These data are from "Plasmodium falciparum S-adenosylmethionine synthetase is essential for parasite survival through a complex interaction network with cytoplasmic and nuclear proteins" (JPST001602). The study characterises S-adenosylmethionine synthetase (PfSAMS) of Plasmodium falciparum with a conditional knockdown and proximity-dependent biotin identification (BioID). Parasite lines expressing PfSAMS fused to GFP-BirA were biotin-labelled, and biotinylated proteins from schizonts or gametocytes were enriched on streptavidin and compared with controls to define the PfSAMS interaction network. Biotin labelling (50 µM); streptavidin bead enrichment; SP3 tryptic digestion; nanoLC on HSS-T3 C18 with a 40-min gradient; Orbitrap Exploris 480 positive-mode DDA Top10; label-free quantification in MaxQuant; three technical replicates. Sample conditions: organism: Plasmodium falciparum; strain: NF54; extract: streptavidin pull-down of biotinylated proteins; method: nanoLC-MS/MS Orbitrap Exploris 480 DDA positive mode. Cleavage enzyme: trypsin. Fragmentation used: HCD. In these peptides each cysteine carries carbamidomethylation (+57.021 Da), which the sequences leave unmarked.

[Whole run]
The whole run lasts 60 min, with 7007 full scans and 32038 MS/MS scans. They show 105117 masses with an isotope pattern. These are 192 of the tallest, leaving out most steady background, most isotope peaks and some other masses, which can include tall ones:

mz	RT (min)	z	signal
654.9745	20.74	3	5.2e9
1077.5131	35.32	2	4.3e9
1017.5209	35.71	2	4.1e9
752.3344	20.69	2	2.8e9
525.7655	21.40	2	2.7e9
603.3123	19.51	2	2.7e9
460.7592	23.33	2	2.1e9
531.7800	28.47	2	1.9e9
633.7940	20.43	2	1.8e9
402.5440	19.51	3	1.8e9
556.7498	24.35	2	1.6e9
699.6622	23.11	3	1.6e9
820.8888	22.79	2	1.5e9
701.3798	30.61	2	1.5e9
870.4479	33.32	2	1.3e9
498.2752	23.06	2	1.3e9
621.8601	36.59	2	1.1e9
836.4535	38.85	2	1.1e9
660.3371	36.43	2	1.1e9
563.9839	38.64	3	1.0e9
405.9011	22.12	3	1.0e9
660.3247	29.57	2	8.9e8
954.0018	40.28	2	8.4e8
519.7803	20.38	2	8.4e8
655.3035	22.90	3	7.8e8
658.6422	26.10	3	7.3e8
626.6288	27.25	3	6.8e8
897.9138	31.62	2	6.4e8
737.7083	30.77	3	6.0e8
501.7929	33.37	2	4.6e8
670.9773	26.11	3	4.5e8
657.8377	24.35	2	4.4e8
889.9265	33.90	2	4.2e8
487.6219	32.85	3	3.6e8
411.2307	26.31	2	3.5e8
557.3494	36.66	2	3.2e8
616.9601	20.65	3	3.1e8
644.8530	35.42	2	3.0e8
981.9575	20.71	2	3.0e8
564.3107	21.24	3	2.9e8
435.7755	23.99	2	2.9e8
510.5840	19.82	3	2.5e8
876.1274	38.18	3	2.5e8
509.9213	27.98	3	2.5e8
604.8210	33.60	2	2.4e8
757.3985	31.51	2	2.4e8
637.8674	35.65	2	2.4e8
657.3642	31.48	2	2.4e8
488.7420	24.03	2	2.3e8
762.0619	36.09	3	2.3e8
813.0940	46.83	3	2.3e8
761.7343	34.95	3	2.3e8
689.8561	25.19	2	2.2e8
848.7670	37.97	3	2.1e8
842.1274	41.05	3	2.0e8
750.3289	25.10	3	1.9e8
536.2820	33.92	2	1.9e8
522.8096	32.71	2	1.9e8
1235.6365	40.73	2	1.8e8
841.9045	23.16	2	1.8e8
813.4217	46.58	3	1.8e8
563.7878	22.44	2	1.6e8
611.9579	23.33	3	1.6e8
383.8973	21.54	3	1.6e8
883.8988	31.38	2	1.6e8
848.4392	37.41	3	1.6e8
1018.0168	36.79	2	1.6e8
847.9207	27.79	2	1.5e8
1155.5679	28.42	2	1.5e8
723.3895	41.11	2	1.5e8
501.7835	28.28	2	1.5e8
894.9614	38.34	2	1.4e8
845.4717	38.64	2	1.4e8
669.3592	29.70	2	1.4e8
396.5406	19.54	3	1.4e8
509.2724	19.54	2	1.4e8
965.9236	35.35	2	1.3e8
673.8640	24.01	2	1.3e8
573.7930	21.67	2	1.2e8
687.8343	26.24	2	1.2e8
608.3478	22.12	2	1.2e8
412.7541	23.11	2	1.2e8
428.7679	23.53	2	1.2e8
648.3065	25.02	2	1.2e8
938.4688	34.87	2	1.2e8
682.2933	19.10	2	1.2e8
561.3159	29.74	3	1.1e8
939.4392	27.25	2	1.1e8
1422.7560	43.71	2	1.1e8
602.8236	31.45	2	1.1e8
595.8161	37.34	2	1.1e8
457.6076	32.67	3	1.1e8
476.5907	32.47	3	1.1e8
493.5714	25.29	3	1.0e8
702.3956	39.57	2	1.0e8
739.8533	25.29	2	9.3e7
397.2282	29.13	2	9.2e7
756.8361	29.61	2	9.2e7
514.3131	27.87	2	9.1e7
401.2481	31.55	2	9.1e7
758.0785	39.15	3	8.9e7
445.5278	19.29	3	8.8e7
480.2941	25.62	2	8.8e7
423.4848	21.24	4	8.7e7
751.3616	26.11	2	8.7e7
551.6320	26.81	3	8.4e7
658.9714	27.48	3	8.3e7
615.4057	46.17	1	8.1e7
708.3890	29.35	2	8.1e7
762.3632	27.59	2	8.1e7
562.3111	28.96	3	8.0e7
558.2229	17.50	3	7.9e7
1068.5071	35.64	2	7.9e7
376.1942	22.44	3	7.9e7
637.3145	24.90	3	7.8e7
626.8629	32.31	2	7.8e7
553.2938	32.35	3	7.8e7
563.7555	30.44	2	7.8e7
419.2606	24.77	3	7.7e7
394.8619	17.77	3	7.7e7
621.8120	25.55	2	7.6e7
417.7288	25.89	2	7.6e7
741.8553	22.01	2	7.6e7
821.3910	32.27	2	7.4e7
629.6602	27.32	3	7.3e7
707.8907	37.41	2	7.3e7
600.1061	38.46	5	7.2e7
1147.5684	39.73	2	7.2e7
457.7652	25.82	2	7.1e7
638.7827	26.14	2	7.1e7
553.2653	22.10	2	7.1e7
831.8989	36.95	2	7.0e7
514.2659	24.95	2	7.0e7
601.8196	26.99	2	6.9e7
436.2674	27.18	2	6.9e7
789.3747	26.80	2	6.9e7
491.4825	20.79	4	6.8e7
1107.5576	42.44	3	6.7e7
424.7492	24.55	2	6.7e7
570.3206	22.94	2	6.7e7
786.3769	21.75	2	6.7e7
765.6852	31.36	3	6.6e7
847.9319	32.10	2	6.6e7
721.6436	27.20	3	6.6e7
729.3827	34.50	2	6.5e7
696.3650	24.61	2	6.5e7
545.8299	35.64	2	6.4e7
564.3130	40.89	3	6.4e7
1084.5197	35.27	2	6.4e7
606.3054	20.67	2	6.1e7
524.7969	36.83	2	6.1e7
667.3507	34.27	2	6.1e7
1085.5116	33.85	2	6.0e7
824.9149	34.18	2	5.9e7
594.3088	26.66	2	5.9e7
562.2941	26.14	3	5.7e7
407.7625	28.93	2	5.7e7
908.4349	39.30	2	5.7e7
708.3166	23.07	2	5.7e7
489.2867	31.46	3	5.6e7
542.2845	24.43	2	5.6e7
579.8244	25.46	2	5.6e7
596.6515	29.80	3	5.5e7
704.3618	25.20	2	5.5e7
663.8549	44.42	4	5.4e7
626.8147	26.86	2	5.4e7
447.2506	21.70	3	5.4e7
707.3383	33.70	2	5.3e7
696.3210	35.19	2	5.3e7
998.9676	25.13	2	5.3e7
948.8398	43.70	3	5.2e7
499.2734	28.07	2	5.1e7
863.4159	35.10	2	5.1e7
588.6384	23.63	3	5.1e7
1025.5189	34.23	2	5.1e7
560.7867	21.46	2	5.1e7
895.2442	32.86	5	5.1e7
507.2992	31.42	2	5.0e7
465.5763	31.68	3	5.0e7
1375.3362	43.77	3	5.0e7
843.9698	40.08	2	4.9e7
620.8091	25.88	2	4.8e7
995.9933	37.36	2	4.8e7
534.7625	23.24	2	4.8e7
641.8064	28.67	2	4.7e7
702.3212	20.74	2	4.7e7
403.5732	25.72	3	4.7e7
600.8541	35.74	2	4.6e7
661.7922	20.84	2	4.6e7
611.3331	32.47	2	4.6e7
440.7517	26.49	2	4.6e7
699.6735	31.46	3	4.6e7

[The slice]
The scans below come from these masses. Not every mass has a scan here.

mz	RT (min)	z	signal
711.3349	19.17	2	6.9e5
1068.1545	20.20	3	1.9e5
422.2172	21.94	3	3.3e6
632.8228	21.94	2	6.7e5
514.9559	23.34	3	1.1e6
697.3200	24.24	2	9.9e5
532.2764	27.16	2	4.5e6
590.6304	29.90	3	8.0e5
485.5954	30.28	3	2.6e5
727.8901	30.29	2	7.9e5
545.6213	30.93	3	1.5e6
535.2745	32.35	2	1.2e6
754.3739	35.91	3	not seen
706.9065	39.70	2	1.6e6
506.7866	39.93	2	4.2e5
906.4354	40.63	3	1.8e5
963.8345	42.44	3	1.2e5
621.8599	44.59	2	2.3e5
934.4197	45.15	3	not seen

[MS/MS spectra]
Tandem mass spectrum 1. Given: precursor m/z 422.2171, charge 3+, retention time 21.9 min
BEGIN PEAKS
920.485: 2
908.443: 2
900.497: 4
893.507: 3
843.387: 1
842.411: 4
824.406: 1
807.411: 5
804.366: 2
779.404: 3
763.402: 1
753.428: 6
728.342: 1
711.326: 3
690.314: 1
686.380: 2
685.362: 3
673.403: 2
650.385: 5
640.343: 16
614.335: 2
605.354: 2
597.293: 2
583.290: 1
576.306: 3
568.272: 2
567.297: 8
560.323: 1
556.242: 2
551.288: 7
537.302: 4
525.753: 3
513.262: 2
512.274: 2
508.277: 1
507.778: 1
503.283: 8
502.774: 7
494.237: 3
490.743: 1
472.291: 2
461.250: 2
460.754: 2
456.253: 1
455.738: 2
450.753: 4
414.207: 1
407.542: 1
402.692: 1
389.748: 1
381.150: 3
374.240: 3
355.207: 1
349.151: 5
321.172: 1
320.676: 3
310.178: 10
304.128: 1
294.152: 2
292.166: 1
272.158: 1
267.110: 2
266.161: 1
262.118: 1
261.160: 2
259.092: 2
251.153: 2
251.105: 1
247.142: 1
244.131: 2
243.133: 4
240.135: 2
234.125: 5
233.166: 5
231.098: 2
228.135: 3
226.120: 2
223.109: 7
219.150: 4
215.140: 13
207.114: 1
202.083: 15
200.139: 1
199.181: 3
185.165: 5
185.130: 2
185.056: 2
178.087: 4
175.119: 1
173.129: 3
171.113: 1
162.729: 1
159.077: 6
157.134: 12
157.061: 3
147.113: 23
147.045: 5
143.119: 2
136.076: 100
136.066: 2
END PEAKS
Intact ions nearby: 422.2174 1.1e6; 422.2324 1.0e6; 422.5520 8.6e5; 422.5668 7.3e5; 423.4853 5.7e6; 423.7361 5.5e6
Labelled peaks: 147.113 -> y1 +K; 374.240 -> y3 +NI; 503.283 -> y4 +E; 640.343 -> y5 +H; 320.676 -> y5^2+; 753.428 -> y6 +I; 900.497 -> y7 +F; 450.753 -> y7^2+; 507.778 -> y8^2+ +N; 551.288 -> y9^2+ +S; 251.105 -> b2 +YS; 223.109 -> a2; 200.139 -> internal NI-28; 202.083 -> internal SN; 228.135 -> internal NI; 233.166 -> internal FI-28; 234.125 -> internal NF-28; 251.153 -> internal IH; 261.160 -> internal FI; 262.118 -> internal NF; 267.110 -> internal HE; 349.151 -> internal SNF; 381.150 -> internal HEN; 494.237 -> internal IHEN; 136.076 -> imm(Y); 508.277 -> y8^2+ iso1
Match: YSNFIHENIK (confidence 0.99)

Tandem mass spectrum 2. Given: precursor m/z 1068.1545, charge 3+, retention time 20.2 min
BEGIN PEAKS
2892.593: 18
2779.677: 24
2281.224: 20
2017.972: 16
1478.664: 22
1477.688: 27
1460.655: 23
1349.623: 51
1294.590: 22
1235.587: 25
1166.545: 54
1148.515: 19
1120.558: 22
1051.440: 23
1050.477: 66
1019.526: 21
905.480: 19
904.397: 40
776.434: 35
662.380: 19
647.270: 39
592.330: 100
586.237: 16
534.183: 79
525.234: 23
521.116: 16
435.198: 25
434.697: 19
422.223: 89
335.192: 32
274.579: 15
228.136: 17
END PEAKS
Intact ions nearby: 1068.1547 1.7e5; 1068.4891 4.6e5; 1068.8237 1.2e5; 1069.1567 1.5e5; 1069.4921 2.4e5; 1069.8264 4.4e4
Labelled peaks: 662.380 -> y6; 776.434 -> y7 +N; 905.480 -> y8 +E; 1019.526 -> y9 +N; 1120.558 -> y10 +T; 1235.587 -> y11 +D; 1349.623 -> y12 +N; 1477.688 -> y13 +Q; 904.397 -> b9; 1166.545 -> b11 +YV; 1294.590 -> b12 +Q; 1460.655 -> y13-17; 525.234 -> b10-18^2+; 1148.515 -> b11-18
Match: HSSSTTTTTYVQDTNTQNDTNENSSTIVR (confidence 0.90)

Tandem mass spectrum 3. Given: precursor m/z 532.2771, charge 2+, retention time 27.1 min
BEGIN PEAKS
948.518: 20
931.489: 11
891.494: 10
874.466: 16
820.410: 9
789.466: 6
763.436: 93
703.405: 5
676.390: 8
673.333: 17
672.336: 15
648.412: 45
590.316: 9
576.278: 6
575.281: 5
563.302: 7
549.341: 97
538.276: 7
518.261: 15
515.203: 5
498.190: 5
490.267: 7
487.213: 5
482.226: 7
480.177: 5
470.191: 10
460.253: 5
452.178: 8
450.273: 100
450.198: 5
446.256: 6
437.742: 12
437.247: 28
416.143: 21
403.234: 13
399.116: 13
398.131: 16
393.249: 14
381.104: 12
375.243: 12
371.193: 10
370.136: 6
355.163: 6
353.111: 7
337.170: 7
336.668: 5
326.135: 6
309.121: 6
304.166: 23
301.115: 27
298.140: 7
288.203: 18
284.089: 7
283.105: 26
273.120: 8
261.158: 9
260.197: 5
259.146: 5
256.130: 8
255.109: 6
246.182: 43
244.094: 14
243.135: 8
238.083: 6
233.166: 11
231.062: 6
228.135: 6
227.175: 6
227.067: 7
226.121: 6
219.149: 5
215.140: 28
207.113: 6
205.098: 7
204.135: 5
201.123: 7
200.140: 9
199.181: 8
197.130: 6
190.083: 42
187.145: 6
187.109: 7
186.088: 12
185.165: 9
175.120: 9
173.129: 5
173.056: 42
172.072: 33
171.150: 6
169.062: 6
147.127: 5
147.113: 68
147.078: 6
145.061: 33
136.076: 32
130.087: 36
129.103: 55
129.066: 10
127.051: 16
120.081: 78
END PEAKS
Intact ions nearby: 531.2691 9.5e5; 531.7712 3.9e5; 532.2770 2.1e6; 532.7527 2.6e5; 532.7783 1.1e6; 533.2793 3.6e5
Labelled peaks: 147.113 -> y1 +K; 246.182 -> y2 +V; 393.249 -> y3 +F; 450.273 -> y4 +G; 549.341 -> y5 +V; 648.412 -> y6 +V; 763.436 -> y7 +D; 891.494 -> y8 +Q; 446.256 -> y8^2+; 948.518 -> y9 +G; 173.056 -> b2 +DG; 301.115 -> b3 +Q; 416.143 -> b4 +D; 129.103 -> y1-18; 130.087 -> y1-17; 375.243 -> y3-18; 874.466 -> y8-17; 437.247 -> y8-18^2+; 437.742 -> y8-17^2+; 931.489 -> y9-17; 283.105 -> b3-18; 284.089 -> b3-17; 398.131 -> b4-18; 399.116 -> b4-17; 498.190 -> b5-17; 145.061 -> a2; 273.120 -> a3; 186.088 -> internal GQ; 205.098 -> internal GF; 244.094 -> internal QD; 304.166 -> internal VGF; 371.193 -> internal DVVG; 120.081 -> imm(F)
Match: DGQDVVGFVK (confidence 0.99)
Another precursor seems to contribute: EIFPDGDIR, charge 2, m/z 531.27; its peaks: 175.120 -> y1; 243.135 -> b2; 288.203 -> y2; 403.234 -> y3; 460.253 -> y4; 575.281 -> y5; 672.336 -> y6

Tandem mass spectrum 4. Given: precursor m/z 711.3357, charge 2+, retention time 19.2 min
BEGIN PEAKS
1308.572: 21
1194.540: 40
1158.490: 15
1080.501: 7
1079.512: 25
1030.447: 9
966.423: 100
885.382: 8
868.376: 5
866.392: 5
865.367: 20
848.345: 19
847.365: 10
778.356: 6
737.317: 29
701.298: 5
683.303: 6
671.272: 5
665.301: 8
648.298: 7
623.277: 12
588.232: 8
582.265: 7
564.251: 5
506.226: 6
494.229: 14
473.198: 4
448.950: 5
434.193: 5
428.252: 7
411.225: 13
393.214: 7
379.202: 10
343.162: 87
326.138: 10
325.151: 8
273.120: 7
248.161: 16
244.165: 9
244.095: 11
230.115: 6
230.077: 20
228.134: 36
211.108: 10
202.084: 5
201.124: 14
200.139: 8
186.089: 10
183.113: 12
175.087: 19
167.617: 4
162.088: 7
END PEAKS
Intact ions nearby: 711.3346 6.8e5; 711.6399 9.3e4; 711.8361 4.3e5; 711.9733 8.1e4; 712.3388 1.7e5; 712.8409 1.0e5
Labelled peaks: 248.161 -> y2 +TK; 379.202 -> y3 +M; 494.229 -> y4 +D; 623.277 -> y5 +E; 737.317 -> y6 +N; 865.367 -> y7 +Q; 966.423 -> y8 +T; 1079.512 -> y9 +I; 1194.540 -> y10 +D; 1308.572 -> y11 +N; 228.134 -> b2 +IN; 343.162 -> b3 +D; 847.365 -> y7-18; 848.345 -> y7-17; 211.108 -> b2-17; 325.151 -> b3-18; 326.138 -> b3-17; 200.139 -> a2; 202.084 -> internal ND-28; 230.077 -> internal ND; 230.115 -> internal TQ; 244.095 -> internal NE; 473.198 -> internal TQNE
Match: INDITQNEDMTK (confidence 0.99)

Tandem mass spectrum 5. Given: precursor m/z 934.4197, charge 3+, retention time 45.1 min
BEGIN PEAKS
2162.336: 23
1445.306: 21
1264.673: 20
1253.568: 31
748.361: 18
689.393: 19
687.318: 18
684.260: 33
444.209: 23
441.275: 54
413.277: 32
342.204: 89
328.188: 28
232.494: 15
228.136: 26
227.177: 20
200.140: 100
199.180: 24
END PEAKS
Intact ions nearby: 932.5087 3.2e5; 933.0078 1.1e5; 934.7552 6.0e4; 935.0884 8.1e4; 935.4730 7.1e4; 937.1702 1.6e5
Labelled peaks: -
Match: unassigned

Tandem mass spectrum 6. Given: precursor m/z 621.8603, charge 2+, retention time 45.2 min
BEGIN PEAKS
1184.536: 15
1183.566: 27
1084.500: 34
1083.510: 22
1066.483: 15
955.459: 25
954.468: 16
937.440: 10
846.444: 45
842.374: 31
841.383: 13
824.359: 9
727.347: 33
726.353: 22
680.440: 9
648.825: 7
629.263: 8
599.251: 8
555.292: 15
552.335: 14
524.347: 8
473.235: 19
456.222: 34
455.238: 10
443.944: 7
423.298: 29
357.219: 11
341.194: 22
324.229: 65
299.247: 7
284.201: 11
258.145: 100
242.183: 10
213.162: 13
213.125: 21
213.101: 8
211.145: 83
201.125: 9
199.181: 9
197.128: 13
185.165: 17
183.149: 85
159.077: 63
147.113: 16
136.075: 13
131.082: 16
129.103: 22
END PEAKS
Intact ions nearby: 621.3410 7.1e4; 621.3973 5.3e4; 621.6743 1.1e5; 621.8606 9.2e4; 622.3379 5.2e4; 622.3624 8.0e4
Labelled peaks: -
Match: unidentified

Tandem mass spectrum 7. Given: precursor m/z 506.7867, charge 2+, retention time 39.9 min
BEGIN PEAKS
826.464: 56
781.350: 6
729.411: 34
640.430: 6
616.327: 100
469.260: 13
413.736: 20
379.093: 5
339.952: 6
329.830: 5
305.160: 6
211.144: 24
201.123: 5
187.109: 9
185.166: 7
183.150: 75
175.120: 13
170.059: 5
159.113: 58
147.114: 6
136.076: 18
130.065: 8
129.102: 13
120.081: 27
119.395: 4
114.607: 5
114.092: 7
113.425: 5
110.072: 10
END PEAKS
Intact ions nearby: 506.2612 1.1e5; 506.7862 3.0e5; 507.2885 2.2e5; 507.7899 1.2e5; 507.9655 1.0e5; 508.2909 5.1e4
Labelled peaks: 175.120 -> y1 +R; 469.260 -> y3 +FF; 616.327 -> y4 +F; 729.411 -> y5 +I; 826.464 -> y6 +P; 413.736 -> y6^2+; 187.109 -> b2 +SV; 305.160 -> y2-17; 159.113 -> a2; 183.150 -> internal PI-28; 211.144 -> internal PI; 120.081 -> imm(F)
Match: SVPIFFFR (confidence 0.99)

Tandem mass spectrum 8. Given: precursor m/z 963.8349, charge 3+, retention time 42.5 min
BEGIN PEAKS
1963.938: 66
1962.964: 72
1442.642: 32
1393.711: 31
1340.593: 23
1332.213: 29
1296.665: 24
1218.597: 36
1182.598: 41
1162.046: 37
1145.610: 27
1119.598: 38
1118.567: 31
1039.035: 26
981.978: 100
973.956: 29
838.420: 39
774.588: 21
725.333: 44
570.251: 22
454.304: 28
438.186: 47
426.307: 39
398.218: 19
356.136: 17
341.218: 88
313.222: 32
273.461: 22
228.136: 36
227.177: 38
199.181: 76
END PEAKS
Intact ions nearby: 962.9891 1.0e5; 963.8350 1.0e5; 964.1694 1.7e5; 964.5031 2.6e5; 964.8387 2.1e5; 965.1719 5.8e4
Labelled peaks: 438.186 -> y3 +CMK; 725.333 -> y6 +SSI; 838.420 -> y7 +I; 1393.711 -> y12; 1962.964 -> y17; 981.978 -> y17^2+; 1162.046 -> y20^2+ +SCI; 1218.597 -> y21^2+ +L; 227.177 -> b2 +IL; 341.218 -> b4 +GG; 454.304 -> b5 +I; 199.181 -> a2; 313.222 -> a4; 426.307 -> a5; 228.136 -> internal LGG
Match: ILGGILSCIPDELDGKQEIISSICMK (confidence 0.90)

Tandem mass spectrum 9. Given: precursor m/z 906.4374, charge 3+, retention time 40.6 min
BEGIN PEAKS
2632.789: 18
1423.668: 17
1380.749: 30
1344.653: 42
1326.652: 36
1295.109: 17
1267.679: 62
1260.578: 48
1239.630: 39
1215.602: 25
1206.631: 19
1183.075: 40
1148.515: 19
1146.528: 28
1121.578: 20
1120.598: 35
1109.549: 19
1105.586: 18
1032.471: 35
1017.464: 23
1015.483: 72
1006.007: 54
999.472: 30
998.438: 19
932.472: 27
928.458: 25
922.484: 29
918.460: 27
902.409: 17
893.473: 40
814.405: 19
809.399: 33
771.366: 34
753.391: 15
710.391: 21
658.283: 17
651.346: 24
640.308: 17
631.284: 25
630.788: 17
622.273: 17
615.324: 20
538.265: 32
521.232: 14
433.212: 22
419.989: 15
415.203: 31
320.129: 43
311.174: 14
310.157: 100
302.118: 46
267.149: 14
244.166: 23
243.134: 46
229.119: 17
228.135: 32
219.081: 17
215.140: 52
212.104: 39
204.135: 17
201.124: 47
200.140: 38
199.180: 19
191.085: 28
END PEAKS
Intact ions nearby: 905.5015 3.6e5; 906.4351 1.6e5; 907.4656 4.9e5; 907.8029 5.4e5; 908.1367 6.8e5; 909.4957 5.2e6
Labelled peaks: 538.265 -> y4; 651.346 -> y5 +L; 814.405 -> y6 +Y; 928.458 -> y7 +N; 1015.483 -> y8 +S; 1215.602 -> y10 +SI; 1344.653 -> y11 +E; 229.119 -> b2 +DL; 521.232 -> b4 +YE; 658.283 -> b5 +H; 771.366 -> b6 +I; 1032.471 -> b8 +NF; 1146.528 -> b9 +N; 1260.578 -> b10 +N; 630.788 -> b10^2+; 1326.652 -> y11-18; 622.273 -> b10-17^2+; 201.124 -> a2; 631.284 -> b10^2+ iso1
Match: DLYEHINFNNIESISNYLNNYK (confidence 0.99)

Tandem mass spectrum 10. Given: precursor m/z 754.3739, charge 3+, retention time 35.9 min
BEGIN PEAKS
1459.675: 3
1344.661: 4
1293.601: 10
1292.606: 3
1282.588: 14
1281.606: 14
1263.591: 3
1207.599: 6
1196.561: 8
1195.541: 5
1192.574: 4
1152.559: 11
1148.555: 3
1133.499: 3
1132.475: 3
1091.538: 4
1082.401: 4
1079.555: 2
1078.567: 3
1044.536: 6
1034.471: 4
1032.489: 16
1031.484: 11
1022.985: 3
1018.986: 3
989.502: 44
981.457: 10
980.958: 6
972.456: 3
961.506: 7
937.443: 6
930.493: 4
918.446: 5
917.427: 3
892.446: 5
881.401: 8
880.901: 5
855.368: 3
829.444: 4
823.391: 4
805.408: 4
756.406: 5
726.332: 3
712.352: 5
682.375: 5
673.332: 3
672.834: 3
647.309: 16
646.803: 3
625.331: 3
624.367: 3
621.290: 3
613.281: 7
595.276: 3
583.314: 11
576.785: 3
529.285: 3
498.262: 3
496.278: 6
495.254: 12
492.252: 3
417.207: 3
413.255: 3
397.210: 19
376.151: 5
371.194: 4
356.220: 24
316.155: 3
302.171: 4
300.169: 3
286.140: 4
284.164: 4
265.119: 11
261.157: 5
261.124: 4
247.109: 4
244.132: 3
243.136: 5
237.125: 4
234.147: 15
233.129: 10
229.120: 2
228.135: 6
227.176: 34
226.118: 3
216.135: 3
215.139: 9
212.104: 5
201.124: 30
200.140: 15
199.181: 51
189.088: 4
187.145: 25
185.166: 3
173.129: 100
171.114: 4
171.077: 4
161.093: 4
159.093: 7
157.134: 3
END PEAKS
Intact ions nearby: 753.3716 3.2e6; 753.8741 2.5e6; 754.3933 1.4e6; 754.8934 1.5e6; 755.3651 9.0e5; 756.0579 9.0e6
Labelled peaks: -
Match: no reliable match

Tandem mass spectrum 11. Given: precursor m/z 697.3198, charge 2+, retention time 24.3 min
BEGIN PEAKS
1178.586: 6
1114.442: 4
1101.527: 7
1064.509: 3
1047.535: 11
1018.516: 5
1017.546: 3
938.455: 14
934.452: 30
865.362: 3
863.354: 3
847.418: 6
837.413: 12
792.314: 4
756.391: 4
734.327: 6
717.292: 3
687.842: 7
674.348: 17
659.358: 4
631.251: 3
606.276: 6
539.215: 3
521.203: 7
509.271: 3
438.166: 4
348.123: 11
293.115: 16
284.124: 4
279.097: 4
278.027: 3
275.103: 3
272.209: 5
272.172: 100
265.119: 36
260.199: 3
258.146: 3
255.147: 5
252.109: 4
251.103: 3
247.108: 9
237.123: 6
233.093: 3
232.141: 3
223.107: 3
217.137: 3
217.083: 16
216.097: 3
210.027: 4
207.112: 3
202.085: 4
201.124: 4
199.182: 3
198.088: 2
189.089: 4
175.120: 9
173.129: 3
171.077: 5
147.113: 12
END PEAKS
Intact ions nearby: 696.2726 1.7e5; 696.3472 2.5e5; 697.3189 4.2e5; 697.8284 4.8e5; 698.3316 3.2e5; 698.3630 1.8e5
Labelled peaks: 175.120 -> y1 +R; 272.172 -> y2 +P; 674.348 -> y6; 837.413 -> y7 +Y; 938.455 -> y8 +T; 1101.527 -> y9 +Y; 293.115 -> b2 +EY; 255.147 -> y2-17; 275.103 -> b2-18; 438.166 -> b3-18; 539.215 -> b4-18; 265.119 -> a2; 173.129 -> internal SI-28; 201.124 -> internal SI; 223.107 -> internal YS-28; 233.093 -> internal YS-18; 251.103 -> internal YS
Match: EYYTYSSIDPR (confidence 0.99)
Another precursor seems to contribute: TDMLSLQNEESK, charge 2, m/z 697.83; its peaks: 147.113 -> y1; 217.083 -> b2; 348.123 -> b3; 606.276 -> y5; 847.418 -> y7; 934.452 -> y8; 1047.535 -> y9

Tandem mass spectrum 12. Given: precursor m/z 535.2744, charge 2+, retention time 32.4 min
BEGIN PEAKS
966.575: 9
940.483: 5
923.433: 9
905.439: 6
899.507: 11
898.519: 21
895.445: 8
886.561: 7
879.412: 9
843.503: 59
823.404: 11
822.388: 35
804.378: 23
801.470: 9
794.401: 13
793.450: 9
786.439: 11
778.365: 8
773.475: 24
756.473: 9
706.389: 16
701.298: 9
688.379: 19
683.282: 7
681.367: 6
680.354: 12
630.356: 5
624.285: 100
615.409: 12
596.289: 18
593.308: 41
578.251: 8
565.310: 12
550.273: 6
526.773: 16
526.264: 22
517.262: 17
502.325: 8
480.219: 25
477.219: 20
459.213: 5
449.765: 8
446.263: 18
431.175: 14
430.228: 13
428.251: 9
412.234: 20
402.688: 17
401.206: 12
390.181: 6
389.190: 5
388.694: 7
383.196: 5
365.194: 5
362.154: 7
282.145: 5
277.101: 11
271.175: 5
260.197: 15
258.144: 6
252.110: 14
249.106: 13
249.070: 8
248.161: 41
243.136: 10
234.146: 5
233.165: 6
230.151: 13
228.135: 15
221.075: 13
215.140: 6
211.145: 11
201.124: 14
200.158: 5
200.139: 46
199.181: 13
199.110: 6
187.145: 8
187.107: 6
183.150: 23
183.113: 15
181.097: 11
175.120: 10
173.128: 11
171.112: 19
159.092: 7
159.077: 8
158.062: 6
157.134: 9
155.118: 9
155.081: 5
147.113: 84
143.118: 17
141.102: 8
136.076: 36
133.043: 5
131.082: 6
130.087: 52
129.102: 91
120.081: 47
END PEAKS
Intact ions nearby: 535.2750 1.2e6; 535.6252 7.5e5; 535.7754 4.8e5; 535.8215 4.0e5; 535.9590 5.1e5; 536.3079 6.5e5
Labelled peaks: 147.113 -> y1 +K; 681.367 -> y5; 258.144 -> b2 +KE; 389.190 -> b3 +M; 680.354 -> b5 +YK; 794.401 -> b6 +N; 923.433 -> b7 +E; 129.102 -> y1-18; 130.087 -> y1-17; 388.694 -> b6-18^2+; 905.439 -> b7-18; 230.151 -> a2; 895.445 -> a7; 526.264 -> prec-18^2+; 526.773 -> prec-17^2+; 136.076 -> imm(Y)
Match: KEMYKNEK (confidence 0.55)

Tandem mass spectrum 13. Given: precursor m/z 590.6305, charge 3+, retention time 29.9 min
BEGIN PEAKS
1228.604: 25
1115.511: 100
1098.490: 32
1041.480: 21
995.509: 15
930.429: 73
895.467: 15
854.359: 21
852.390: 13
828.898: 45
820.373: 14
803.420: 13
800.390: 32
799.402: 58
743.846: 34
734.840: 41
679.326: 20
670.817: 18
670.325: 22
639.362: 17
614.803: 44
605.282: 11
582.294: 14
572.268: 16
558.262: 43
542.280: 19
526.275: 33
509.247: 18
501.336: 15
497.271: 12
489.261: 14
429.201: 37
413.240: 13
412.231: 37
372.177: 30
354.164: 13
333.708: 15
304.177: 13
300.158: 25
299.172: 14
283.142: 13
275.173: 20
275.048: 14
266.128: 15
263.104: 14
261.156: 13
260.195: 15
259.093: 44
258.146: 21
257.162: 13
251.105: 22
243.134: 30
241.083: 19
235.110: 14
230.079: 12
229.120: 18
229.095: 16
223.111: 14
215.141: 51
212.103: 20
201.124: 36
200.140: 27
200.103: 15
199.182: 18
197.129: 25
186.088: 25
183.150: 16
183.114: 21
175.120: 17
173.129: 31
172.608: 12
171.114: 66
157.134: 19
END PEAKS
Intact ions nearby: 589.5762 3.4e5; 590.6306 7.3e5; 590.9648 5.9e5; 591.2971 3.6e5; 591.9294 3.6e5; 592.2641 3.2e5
Labelled peaks: 275.173 -> y2 +QK; 412.231 -> y3 +H; 526.275 -> y4 +N; 639.362 -> y5 +L; 799.402 -> y6 +C; 930.429 -> y7 +M; 1115.511 -> y9 +GQ; 558.262 -> y9^2+; 1228.604 -> y10 +L; 614.803 -> y10^2+; 679.326 -> y11^2+ +E; 743.846 -> y12^2+ +E; 800.390 -> y13^2+ +I; 828.898 -> y14^2+ +G; 171.114 -> b2 +IG; 413.240 -> b4 +IE; 542.280 -> b5 +E; 257.162 -> y2-18; 258.146 -> y2-17; 509.247 -> y4-17; 1098.490 -> y9-17; 670.325 -> y11-18^2+; 670.817 -> y11-17^2+; 734.840 -> y12-18^2+; 186.088 -> internal GQ; 215.141 -> internal IE-28; 241.083 -> internal EE-18; 243.134 -> internal IE; 259.093 -> internal EE; 266.128 -> internal HQ; 299.172 -> internal LGQ; 300.158 -> internal GIE; 372.177 -> internal IEE; 429.201 -> internal GIEE
Match: IGIEELGQMCLNHQK (confidence 0.99)

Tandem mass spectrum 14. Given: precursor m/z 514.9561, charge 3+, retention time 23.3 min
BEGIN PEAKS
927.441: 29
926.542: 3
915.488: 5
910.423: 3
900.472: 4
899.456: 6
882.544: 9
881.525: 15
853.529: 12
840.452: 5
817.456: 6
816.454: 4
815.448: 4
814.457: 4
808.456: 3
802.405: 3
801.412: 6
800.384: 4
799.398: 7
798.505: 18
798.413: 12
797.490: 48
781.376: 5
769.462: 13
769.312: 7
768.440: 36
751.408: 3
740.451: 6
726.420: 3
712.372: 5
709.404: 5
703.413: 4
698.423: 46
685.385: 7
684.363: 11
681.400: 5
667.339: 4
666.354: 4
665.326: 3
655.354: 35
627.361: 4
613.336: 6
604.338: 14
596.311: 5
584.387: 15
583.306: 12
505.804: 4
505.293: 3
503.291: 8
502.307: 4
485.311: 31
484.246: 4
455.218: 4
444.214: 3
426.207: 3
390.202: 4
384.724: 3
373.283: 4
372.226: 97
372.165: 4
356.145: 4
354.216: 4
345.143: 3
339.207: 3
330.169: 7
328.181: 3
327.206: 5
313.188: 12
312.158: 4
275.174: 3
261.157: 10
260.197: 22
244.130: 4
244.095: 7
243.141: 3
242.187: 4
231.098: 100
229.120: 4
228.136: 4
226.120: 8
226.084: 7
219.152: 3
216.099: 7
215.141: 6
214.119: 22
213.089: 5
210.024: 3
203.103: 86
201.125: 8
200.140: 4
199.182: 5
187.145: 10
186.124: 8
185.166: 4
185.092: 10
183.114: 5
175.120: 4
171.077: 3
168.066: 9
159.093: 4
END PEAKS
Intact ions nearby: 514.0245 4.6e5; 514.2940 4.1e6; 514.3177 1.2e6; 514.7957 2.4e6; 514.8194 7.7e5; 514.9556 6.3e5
Labelled peaks: 261.157 -> y2 +NK; 390.202 -> y3 +E; 503.291 -> y4 +L; 604.338 -> y5 +T; 703.413 -> y6 +V; 817.456 -> y7 +N; 242.187 -> b2 +KL; 243.141 -> b4^2+ +NE; 613.336 -> b5 +Q; 726.420 -> b6 +I; 840.452 -> b7 +N; 244.130 -> y2-17; 685.385 -> y6-18; 339.207 -> b3-17; 596.311 -> b5-17; 709.404 -> b6-17
Match: KLNEQINVTLENK (confidence 0.90)
Another precursor seems to contribute: TEVNVLPGAK, charge 2, m/z 514.29; its peaks: 231.098 -> b2; 275.174 -> y3; 330.169 -> b3; 372.226 -> y4; 444.214 -> b4; 485.311 -> y5; 698.423 -> y7; 797.490 -> y8; 926.542 -> y9

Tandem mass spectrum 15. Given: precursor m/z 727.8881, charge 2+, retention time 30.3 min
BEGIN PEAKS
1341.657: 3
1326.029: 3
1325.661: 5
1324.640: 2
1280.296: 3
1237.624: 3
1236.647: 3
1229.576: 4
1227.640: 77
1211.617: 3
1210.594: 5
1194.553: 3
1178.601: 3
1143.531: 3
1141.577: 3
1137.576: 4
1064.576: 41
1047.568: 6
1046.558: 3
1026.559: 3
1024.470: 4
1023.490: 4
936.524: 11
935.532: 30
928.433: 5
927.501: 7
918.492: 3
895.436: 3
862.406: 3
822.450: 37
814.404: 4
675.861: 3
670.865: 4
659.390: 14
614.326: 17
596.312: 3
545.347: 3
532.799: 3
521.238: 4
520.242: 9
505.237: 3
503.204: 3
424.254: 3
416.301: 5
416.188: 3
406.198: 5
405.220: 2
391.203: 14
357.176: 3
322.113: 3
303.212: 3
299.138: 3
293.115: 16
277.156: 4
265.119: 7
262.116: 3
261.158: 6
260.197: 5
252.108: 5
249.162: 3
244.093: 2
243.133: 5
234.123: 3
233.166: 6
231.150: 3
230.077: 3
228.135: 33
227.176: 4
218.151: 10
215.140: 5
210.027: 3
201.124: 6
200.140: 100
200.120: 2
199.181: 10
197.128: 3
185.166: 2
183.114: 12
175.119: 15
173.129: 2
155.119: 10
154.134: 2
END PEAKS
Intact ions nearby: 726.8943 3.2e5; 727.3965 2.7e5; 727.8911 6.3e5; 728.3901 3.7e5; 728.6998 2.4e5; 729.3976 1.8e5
Labelled peaks: 175.119 -> y1 +R; 303.212 -> y2 +K; 416.301 -> y3 +L; 545.347 -> y4 +E; 659.390 -> y5 +N; 822.450 -> y6 +Y; 935.532 -> y7 +I; 1064.576 -> y8 +E; 532.799 -> y8^2+; 1227.640 -> y9 +Y; 614.326 -> y9^2+; 670.865 -> y10^2+ +I; 228.135 -> b2 +NI; 391.203 -> b3 +Y; 520.242 -> b4 +E; 1046.558 -> y8-18; 200.140 -> a2; 215.140 -> internal EI-28; 243.133 -> internal EI; 244.093 -> internal NE; 249.162 -> internal IY-28; 265.119 -> internal YE-28; 277.156 -> internal IY; 293.115 -> internal YE; 357.176 -> internal NEL; 406.198 -> internal IYE
Match: NIYEIYNELKR (confidence 0.99)

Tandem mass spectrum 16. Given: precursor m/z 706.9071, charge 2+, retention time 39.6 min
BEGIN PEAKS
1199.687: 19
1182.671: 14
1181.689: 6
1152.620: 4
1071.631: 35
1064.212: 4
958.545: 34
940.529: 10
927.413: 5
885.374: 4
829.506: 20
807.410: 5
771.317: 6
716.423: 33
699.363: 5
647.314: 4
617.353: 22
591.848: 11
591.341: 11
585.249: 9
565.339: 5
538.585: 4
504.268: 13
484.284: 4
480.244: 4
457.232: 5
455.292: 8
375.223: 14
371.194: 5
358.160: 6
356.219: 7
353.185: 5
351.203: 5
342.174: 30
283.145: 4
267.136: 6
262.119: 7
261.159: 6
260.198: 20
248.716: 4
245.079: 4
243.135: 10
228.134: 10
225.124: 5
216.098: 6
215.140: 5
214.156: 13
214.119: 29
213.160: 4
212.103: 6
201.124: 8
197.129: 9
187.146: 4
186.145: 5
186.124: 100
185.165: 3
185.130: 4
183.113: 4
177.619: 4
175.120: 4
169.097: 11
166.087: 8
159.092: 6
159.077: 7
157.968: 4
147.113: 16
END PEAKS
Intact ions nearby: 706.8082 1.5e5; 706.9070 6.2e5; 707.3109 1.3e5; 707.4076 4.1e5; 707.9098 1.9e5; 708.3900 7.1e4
Labelled peaks: 147.113 -> y1 +K; 260.198 -> y2 +L; 375.223 -> y3 +D; 504.268 -> y4 +E; 617.353 -> y5 +L; 716.423 -> y6 +V; 829.506 -> y7 +I; 958.545 -> y8 +E; 1071.631 -> y9 +I; 1199.687 -> y10 +Q; 214.119 -> b2 +NV; 342.174 -> b3 +Q; 940.529 -> y8-18; 1181.689 -> y10-18; 1182.671 -> y10-17; 591.341 -> y10-18^2+; 186.124 -> a2; 185.165 -> internal IV-28; 213.160 -> internal IV; 215.140 -> internal IE-28; 225.124 -> internal IE-18; 228.134 -> internal VQ; 243.135 -> internal IE; 245.079 -> internal ED; 353.185 -> internal QIE-18; 356.219 -> internal IEI; 358.160 -> internal LED; 371.194 -> internal QIE; 457.232 -> internal VLED; 591.848 -> y10-18^2+ iso1
Match: NVQIEIVLEDLK (confidence 0.99)

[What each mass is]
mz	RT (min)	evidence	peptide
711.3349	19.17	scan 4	INDITQNEDMTK
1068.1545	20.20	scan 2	HSSSTTTTTYVQDTNTQNDTNENSSTIVR
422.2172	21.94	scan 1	YSNFIHENIK
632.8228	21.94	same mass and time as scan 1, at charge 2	YSNFIHENIK
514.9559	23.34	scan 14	KLNEQINVTLENK
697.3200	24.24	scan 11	EYYTYSSIDPR
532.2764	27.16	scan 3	DGQDVVGFVK
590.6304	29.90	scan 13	IGIEELGQMCLNHQK
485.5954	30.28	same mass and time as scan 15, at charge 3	NIYEIYNELKR
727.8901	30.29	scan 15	NIYEIYNELKR
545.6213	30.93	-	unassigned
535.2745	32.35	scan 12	KEMYKNEK (uncertain)
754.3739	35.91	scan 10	unassigned
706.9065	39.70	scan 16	NVQIEIVLEDLK
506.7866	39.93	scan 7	SVPIFFFR
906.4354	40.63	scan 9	DLYEHINFNNIESISNYLNNYK
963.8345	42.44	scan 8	ILGGILSCIPDELDGKQEIISSICMK
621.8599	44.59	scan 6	unassigned
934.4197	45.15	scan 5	unassigned